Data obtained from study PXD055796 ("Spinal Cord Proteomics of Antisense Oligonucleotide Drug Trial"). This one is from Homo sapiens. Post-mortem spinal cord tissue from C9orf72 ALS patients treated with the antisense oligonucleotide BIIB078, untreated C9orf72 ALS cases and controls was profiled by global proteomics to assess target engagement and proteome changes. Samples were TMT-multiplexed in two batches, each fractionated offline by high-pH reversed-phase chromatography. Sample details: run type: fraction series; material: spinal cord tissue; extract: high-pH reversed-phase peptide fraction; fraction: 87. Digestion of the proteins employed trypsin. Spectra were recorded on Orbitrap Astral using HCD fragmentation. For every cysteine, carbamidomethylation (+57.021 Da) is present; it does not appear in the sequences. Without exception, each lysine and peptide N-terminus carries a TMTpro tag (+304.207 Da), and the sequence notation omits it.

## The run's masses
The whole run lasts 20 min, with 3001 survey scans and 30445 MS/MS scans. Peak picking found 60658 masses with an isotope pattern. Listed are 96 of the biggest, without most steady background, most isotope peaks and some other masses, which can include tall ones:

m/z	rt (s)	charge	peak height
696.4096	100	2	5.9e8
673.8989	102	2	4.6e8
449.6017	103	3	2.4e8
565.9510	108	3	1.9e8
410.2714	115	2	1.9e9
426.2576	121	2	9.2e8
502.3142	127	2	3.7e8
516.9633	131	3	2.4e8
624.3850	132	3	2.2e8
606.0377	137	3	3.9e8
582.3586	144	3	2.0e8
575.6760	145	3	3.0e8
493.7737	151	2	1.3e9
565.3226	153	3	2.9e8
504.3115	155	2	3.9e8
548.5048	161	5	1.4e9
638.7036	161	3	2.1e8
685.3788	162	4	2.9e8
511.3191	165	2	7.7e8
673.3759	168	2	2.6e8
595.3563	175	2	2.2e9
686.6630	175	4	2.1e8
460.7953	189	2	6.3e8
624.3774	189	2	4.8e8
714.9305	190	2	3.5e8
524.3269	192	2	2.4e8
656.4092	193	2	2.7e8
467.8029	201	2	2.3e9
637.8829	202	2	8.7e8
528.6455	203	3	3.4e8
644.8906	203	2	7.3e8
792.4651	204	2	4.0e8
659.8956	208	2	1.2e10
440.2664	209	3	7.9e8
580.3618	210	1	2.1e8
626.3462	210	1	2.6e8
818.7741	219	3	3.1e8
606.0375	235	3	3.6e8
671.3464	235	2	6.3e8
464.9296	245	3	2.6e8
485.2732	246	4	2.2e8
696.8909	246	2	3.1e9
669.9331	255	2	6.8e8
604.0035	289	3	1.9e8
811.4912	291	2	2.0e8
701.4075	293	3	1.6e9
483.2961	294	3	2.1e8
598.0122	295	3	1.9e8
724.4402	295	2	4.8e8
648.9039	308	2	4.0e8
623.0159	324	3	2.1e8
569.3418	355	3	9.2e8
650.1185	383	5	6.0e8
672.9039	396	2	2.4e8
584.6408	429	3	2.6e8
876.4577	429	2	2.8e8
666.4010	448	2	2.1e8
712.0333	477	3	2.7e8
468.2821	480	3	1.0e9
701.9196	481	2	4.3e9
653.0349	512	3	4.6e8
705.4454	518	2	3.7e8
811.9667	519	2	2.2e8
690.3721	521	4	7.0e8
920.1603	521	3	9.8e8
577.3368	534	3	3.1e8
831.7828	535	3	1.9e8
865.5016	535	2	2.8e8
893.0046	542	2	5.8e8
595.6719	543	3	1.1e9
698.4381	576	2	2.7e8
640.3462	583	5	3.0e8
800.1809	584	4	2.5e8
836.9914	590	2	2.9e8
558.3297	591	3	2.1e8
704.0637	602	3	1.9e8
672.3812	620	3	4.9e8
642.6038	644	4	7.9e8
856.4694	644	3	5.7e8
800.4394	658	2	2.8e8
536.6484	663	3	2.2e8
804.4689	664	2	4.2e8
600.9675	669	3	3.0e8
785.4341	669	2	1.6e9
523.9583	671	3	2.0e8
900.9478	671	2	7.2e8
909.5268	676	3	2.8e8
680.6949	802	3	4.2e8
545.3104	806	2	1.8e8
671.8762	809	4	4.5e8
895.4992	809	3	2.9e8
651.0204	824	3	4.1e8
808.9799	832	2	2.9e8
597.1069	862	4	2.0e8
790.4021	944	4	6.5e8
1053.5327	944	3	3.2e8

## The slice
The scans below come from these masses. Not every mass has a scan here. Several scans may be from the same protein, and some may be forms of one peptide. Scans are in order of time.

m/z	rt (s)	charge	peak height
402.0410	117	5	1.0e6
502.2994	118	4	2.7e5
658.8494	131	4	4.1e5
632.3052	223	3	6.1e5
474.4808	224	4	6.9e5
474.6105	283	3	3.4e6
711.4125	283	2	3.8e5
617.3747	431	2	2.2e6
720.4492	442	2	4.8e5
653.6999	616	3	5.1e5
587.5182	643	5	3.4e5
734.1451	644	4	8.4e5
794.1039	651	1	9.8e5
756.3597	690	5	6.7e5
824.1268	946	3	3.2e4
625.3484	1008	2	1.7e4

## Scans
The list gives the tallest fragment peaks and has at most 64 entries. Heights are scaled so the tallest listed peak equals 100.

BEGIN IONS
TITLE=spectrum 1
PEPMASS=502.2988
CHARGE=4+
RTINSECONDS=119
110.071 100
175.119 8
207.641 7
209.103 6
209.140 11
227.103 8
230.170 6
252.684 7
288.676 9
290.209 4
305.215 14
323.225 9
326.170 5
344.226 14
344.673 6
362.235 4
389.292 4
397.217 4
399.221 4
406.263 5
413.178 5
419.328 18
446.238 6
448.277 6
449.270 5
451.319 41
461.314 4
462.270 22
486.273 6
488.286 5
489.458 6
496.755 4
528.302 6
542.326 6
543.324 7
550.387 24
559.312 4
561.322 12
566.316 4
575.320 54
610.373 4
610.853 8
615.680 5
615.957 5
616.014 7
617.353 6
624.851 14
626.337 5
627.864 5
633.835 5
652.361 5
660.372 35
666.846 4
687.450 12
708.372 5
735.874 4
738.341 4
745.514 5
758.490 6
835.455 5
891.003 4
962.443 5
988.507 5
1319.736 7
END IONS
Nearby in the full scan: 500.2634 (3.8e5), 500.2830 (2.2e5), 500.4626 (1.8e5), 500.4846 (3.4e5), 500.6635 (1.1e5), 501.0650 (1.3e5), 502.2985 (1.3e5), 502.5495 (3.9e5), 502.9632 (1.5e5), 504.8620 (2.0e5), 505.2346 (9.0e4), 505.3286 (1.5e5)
Assigned peaks: 451.319 (y1) | 550.387 (y2) | 687.450 (y3) | 344.226 (y3^2+) | 758.490 (y4) | 542.326 (y7^2+) | 461.314 (b1) | 288.676 (b2^2+) | 462.270 (b5^2+) | 575.320 (b7^2+) | 624.851 (b8^2+) | 1319.736 (b9) | 660.372 (b9^2+) | 486.273 (b10^3+) | 559.312 (b2-17) | 397.217 (b4-17^2+) | 566.316 (b7-18^2+) | 209.103 (int(AH)) | 227.103 (int(PE)) | 326.170 (int(PEV)) | 110.071 (imm H) | 305.215 (whole tag)
Call: RDHPLPEVAHVK
Chance of being right: 99%
Runners-up: none found
From: Cytochrome c oxidase subunit 4 isoform 1, mitochondrial (COX4I1, P13073)

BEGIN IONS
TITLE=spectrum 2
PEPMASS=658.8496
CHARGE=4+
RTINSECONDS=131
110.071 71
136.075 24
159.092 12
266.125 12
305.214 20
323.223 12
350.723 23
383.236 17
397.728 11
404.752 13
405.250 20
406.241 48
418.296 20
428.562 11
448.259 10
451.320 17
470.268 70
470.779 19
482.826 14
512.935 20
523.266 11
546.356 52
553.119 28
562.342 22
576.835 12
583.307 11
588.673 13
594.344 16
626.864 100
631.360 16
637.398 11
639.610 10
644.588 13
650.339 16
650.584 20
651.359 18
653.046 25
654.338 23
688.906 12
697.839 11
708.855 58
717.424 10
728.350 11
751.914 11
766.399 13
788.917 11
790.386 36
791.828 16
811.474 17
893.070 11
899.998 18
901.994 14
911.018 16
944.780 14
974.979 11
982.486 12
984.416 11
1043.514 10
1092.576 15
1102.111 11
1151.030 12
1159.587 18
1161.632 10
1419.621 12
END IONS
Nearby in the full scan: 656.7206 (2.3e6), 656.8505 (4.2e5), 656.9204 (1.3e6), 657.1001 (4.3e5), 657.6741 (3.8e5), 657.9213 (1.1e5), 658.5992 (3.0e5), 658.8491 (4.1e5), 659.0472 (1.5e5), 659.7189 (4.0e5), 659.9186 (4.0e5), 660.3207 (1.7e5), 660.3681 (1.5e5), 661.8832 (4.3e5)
Assigned peaks: 451.320 (y1) | 404.752 (y4^2+) | 708.855 (y9^2+) | 790.386 (y10^2+) | 974.979 (y13^2+) | 1043.514 (y14^2+) | 418.296 (b1) | 546.356 (b2) | 811.474 (b4) | 406.241 (b4^2+) | 470.268 (b5^2+) | 397.728 (b4-17^2+) | 788.917 (b10-17^2+) | 654.338 (prec-17^4+) | 110.071 (imm H) | 136.075 (imm Y) | 305.214 (whole tag) | 405.250 (y4^2+ isotope)
Call: LQHQQLYYSQDDSNRK selected as M+1
Chance of being right: 99%
Runners-up: none found
From: Plakophilin-4 (PKP4, Q99569)

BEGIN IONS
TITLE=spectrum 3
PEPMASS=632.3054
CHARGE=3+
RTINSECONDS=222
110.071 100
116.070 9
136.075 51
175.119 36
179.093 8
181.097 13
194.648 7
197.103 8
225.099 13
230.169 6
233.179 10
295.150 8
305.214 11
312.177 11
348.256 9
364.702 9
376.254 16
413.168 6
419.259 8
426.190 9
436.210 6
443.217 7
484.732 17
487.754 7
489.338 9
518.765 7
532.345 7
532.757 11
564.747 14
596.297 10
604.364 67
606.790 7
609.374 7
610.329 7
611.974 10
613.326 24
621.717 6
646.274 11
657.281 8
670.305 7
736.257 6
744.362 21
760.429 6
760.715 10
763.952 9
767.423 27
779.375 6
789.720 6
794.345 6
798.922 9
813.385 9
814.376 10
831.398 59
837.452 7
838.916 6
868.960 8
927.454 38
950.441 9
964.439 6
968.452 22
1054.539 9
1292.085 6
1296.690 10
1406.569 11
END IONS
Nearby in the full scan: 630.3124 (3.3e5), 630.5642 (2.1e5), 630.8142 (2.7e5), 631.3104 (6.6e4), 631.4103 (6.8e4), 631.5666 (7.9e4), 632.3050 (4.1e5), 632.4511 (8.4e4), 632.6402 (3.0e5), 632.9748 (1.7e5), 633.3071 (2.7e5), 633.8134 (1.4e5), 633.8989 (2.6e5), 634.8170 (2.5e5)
Assigned peaks: 175.119 (y1) | 312.177 (y2) | 443.217 (y3) | 613.326 (y5) | 744.362 (y6) | 831.398 (y7) | 968.452 (y8) | 484.732 (y8^2+) | 564.747 (y9^2+) | 646.274 (y10^2+) | 1406.569 (y11) | 376.254 (b1) | 489.338 (b2) | 604.364 (b3) | 767.423 (b4) | 927.454 (b5) | 532.757 (b6^2+) | 670.305 (b9^2+) | 295.150 (y2-17) | 426.190 (y3-17) | 596.297 (y5-17) | 813.385 (y7-18) | 814.376 (y7-17) | 950.441 (y8-18) | 348.256 (a1) | 197.103 (int(HS-28)) | 225.099 (int(HS)) | 110.071 (imm H) | 136.075 (imm Y) | 305.214 (whole tag)
Call: ALDYCHSMGIMHR
Chance of being right: 99%
Runners-up: none found
From: Casein kinase II subunit alpha (CSNK2A1, P68400) (or a close relative)

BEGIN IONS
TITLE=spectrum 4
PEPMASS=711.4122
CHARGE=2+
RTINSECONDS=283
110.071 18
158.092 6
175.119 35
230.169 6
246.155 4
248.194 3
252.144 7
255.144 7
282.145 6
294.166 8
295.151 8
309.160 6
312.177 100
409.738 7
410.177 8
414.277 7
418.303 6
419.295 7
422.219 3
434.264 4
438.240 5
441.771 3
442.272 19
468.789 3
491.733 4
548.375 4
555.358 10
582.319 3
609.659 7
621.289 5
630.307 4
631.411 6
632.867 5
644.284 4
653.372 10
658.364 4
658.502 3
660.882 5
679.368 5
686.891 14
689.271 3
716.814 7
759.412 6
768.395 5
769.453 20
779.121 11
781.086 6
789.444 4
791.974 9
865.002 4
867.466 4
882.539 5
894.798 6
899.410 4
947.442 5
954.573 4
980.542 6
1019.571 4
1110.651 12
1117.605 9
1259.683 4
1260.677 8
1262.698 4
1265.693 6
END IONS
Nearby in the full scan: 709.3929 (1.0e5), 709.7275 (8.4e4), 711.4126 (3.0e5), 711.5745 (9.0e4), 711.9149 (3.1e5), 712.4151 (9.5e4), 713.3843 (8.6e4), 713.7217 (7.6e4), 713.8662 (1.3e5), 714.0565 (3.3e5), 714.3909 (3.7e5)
Assigned peaks: 175.119 (y1) | 312.177 (y2) | 653.372 (y5) | 768.395 (y6) | 867.466 (y7) | 980.542 (y8) | 442.272 (b1) | 555.358 (b2) | 769.453 (b4) | 882.539 (b5) | 441.771 (b5^2+) | 1110.651 (b7) | 158.092 (y1-17) | 294.166 (y2-18) | 295.151 (y2-17) | 410.177 (y3-17) | 414.277 (a1) | 110.071 (imm H)
Call: HLVDLLDHR
Chance of being right: 99%
Runners-up: none found
From: Plakophilin-4 (PKP4, Q99569)

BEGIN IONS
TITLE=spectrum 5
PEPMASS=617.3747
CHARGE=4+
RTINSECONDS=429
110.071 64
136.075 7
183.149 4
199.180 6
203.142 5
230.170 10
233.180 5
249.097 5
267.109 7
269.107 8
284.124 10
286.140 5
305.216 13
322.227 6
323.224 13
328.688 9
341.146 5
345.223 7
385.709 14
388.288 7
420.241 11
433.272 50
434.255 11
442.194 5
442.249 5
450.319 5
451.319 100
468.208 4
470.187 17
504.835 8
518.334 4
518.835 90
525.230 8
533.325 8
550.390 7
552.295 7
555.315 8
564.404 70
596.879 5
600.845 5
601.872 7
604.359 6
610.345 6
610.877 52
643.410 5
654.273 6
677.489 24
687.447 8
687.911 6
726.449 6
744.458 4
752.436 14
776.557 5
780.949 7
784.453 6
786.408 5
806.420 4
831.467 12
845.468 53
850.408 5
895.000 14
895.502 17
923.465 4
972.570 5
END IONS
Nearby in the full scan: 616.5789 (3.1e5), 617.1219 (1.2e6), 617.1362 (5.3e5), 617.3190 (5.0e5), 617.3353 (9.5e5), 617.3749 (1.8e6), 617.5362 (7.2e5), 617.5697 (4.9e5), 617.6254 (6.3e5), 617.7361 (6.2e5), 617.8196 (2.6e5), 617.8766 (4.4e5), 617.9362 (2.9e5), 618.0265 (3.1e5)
Assigned peaks: 451.319 (y1) | 564.404 (y2) | 677.489 (y3) | 776.557 (y4) | 434.255 (b1) | 533.325 (b2) | 604.359 (b3) | 518.835 (b4^2+) | 610.877 (b6^2+) | 687.911 (b8^2+) | 752.436 (b9^2+) | 780.949 (b10^2+) | 845.468 (b11^2+) | 895.000 (b12^2+) | 601.872 (b6-18^2+) | 284.124 (int(PGE)) | 286.140 (int(GEV)) | 341.146 (int(PGEG)) | 468.208 (int(PSPGE)) | 470.187 (int(PGEGE)) | 525.230 (int(PSPGEG)) | 305.216 (whole tag) | 895.502 (b12^2+ isotope)
Call: EVAKPSPGEGEVLLK selected as M+1
Chance of being right: 99%
Runners-up: none found
From: Quinone oxidoreductase PIG3 (TP53I3, Q53FA7)

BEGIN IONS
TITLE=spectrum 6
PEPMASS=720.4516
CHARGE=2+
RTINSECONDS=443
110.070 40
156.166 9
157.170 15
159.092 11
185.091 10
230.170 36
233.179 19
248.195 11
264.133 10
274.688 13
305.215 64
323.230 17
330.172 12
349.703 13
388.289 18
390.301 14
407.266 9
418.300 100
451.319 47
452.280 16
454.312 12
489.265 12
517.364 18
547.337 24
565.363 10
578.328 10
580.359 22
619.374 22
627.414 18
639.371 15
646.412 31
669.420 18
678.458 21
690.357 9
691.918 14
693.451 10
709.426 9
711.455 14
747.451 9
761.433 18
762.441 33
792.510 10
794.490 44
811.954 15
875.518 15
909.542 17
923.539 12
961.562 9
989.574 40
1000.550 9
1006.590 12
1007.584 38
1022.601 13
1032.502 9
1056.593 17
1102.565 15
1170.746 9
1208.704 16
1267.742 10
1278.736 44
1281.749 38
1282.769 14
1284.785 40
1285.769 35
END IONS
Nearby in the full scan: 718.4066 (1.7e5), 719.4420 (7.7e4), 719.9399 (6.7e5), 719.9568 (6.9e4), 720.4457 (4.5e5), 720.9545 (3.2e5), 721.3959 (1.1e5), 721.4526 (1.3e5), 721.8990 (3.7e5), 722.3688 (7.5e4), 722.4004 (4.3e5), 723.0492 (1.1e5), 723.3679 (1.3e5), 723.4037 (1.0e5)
Assigned peaks: 451.319 (y1) | 580.359 (y2) | 693.451 (y3) | 794.490 (y4) | 923.539 (y5) | 1022.601 (y6) | 418.300 (b1) | 517.364 (b2) | 646.412 (b3) | 747.451 (b4) | 989.574 (b6) | 390.301 (a1) | 711.455 (prec-18^2+) | 305.215 (whole tag)
Call: IVETIEK
Chance of being right: 50%
Runners-up: LVETLEK (50%)
Leucine and isoleucine cannot be told apart here.
From: Ankyrin repeat and SOCS box protein 14 (ASB14, A6NK59) (or a close relative)

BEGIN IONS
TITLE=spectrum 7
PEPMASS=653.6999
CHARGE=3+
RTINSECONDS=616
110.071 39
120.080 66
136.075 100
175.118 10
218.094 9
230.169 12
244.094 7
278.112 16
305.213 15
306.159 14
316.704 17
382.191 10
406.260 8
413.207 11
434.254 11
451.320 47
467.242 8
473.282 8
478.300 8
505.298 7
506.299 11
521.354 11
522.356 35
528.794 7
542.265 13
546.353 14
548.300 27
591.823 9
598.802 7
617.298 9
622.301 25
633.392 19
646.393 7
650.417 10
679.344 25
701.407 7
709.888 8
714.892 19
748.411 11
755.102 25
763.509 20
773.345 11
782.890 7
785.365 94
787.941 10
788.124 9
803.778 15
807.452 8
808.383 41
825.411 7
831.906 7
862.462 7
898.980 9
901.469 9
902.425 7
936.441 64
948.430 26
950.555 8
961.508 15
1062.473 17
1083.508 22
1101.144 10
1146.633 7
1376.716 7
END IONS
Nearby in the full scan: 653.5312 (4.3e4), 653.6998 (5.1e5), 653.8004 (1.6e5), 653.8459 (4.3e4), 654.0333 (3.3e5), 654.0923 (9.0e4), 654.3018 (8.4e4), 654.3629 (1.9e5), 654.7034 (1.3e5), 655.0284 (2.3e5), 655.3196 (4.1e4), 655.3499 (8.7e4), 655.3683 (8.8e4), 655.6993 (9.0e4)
Assigned peaks: 451.320 (y1) | 522.356 (y2) | 650.417 (y3) | 434.254 (b1) | 548.300 (b2) | 679.344 (b3) | 808.383 (b4) | 936.441 (b5) | 1083.508 (b6) | 633.392 (y3-17) | 406.260 (a1) | 120.080 (imm F) | 305.213 (whole tag)
Call: ENMEQFIIQAK
Chance of being right: 99%
Runners-up: none found
From: Formin-2 (FMN2, Q9NZ56)

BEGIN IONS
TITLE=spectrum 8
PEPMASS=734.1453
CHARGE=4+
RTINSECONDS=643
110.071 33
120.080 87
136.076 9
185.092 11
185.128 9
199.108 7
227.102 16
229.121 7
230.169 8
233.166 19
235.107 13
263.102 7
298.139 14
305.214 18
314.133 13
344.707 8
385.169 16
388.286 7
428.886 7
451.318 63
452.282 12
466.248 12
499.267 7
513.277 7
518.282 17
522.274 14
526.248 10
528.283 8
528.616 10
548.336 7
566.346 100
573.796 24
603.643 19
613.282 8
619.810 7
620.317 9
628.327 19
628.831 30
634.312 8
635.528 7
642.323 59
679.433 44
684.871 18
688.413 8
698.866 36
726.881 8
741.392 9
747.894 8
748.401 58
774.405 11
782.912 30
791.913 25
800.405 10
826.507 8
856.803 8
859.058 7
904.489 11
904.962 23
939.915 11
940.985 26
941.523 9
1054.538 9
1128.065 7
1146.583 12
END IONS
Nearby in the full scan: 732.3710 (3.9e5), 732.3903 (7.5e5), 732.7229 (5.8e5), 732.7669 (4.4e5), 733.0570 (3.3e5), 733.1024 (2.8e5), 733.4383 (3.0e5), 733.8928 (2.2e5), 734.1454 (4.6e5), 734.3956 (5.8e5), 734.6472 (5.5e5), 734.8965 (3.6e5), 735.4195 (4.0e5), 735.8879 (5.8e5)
Assigned peaks: 451.318 (y1) | 566.346 (y2) | 679.433 (y3) | 826.507 (y4) | 941.523 (y5) | 452.282 (b1) | 688.413 (b3) | 344.707 (b3^2+) | 904.489 (b5) | 1146.583 (b7) | 573.796 (b7^2+) | 642.323 (b8^2+) | 698.866 (b9^2+) | 466.248 (b9^3+) | 748.401 (b10^2+) | 499.267 (b10^3+) | 791.913 (b11^2+) | 528.283 (b11^3+) | 904.962 (b13^2+) | 603.643 (b13^3+) | 1054.538 (b16^2+) | 1128.065 (b17^2+) | 548.336 (y2-18) | 782.912 (b11-18^2+) | 185.092 (int(SP)) | 185.128 (int(AL)) | 199.108 (int(PE-28)) | 227.102 (int(PE)) | 235.107 (int(DF-28)) | 263.102 (int(DF)) | 298.139 (int(PEA)) | 314.133 (int(SPE)) | 385.169 (int(SPEA)) | 526.248 (int(PEALD)) | 110.071 (imm H) | 120.080 (imm F) | 305.214 (whole tag) | 528.616 (b11^3+ isotope)
Call: FVHSENQHLVSPEALDFLDK
Chance of being right: 99%
Runners-up: none found
From: Casein kinase II subunit alpha (CSNK2A1, P68400) (or a close relative)

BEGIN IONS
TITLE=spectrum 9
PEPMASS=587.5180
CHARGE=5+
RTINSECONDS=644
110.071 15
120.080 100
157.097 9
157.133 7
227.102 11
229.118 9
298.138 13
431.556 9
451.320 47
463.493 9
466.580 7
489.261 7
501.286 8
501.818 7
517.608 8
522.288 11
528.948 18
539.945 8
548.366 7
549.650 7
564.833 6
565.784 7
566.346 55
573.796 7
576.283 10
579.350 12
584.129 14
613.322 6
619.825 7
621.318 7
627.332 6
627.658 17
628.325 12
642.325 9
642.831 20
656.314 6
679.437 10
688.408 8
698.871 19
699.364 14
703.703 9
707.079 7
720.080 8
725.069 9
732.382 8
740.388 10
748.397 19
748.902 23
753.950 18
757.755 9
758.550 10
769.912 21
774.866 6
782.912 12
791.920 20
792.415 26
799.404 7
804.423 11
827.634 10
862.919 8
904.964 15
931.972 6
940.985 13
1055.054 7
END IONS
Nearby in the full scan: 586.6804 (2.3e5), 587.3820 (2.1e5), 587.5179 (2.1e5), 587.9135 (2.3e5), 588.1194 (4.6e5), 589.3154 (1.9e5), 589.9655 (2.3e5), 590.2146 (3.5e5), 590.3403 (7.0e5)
The same neutral mass as scan 8, in a different charge state and at about the same time. The peaks in common include that scan's b8^2+, b9^2+, b10^2+, b11^2+, b13^2+, y1, y2 and y3.
Assigned peaks: 451.320 (y1) | 566.346 (y2) | 679.437 (y3) | 688.408 (b3) | 573.796 (b7^2+) | 642.325 (b8^2+) | 698.871 (b9^2+) | 748.397 (b10^2+) | 791.920 (b11^2+) | 904.964 (b13^2+) | 627.332 (b14^3+) | 782.912 (b11-18^2+) | 931.972 (b14-17^2+) | 227.102 (int(PE)) | 229.118 (int(LD)) | 298.138 (int(PEA)) | 110.071 (imm H) | 120.080 (imm F) | 748.902 (b10^2+ isotope) | 792.415 (b11^2+ isotope)
Call: FVHSENQHLVSPEALDFLDK
Chance of being right: 99%
Runners-up: none found
From: Casein kinase II subunit alpha (CSNK2A1, P68400) (or a close relative)

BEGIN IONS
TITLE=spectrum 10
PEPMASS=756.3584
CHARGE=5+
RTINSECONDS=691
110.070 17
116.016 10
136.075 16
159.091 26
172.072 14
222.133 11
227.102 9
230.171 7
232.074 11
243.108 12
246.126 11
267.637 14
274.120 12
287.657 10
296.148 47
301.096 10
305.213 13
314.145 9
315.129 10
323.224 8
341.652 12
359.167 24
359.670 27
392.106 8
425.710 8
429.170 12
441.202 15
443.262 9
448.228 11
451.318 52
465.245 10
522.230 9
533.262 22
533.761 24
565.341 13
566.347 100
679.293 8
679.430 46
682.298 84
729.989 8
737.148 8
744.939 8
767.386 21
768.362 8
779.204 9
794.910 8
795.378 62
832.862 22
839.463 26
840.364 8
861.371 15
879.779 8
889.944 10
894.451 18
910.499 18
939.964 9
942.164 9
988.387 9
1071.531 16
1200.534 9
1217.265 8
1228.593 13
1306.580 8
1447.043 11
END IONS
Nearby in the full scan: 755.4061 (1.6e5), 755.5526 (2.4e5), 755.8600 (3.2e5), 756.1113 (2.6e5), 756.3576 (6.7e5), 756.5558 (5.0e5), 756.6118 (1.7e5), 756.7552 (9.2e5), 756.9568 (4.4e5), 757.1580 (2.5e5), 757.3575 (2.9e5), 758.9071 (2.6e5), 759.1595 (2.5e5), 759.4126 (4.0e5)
Assigned peaks: 451.318 (y1) | 566.347 (y2) | 679.430 (y3) | 839.463 (y4) | 910.499 (y5) | 465.245 (b1) | 682.298 (b3) | 795.378 (b4) | 894.451 (b5) | 767.386 (a4) | 172.072 (int(NG)) | 227.102 (int(PE)) | 232.074 (int(CA)) | 243.108 (int(NGA)) | 246.126 (int(LC-28)) | 274.120 (int(LC)) | 314.145 (int(NGAA)) | 315.129 (int(GAAD)) | 392.106 (int(CAC)) | 110.070 (imm H) | 136.075 (imm Y) | 159.091 (imm W) | 305.213 (whole tag)
Call: CCGLVNGAADWGNNFQHYPELCACLDK
Chance of being right: 90%
Runners-up: none found
From: Tetraspanin-8 (TSPAN8, P19075)

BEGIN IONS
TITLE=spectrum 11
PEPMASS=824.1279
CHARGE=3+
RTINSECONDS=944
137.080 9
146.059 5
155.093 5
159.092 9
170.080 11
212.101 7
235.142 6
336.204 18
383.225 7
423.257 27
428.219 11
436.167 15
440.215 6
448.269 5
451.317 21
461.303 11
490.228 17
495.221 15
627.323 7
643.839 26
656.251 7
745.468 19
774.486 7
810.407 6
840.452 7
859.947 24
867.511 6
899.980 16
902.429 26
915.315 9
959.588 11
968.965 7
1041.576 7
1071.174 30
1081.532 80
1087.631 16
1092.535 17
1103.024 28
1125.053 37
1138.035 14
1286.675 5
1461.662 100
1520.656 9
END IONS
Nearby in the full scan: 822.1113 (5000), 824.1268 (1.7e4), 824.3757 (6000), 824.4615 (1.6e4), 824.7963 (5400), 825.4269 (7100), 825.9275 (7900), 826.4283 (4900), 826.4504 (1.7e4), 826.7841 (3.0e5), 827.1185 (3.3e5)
Assigned peaks: none
Call: no confident match

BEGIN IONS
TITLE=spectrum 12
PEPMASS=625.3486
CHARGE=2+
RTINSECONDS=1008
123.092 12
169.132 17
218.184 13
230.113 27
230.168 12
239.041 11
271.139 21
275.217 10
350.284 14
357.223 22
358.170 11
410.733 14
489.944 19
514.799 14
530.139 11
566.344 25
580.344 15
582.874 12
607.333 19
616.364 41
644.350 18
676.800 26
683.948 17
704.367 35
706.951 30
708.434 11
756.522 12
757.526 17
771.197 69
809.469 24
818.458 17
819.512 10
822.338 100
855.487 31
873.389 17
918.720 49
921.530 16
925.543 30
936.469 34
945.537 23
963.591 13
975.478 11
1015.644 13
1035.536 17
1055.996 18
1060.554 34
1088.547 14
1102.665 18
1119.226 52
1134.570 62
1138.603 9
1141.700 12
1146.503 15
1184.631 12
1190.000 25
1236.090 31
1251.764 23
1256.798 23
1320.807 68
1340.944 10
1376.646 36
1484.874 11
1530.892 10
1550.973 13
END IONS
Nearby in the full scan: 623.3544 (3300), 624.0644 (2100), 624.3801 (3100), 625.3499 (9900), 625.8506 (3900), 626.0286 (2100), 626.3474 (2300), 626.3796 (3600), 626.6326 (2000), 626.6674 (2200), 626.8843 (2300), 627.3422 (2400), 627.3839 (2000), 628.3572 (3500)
Assigned peaks: none
Call: unassigned

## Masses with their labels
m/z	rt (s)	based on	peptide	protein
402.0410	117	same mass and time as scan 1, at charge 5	RDHPLPEVAHVK	COX4I1
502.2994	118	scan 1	RDHPLPEVAHVK	COX4I1
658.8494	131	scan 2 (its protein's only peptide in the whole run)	LQHQQLYYSQDDSNRK selected as M+1	PKP4 (rests on one peptide)
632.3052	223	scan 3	ALDYCHSMGIMHR	CSNK2A1 (or a close relative)
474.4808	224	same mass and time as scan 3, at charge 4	ALDYCHSMGIMHR	CSNK2A1 (or a close relative)
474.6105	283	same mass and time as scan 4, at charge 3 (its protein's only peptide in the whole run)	HLVDLLDHR	PKP4 (rests on one peptide)
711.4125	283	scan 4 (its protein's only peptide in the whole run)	HLVDLLDHR	PKP4 (rests on one peptide)
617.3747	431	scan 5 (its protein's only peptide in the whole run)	EVAKPSPGEGEVLLK selected as M+1	TP53I3 (rests on one peptide)
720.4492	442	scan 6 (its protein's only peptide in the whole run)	IVETIEK (I or L uncertain)	ASB14 (or a close relative) (rests on one peptide)
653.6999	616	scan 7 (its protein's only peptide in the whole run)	ENMEQFIIQAK	FMN2 (rests on one peptide)
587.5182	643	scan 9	FVHSENQHLVSPEALDFLDK	CSNK2A1 (or a close relative)
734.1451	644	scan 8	FVHSENQHLVSPEALDFLDK	CSNK2A1 (or a close relative)
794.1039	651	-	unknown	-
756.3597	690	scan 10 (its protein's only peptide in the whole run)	CCGLVNGAADWGNNFQHYPELCACLDK	TSPAN8 (rests on one peptide)
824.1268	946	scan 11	unknown	-
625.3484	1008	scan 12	unknown	-

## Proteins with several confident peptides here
- Scans 2 and 4: 2 peptides of Plakophilin-4 (PKP4, Q99569). These scans cover residues 574-582 and 1109-1124 of its 1192 residues.
- Scans 3, 8 and 9: 2 peptides of Casein kinase II subunit alpha (CSNK2A1, P68400). These scans cover residues 143-155 and 284-303 of its 391 residues. Each could also come from a close relative.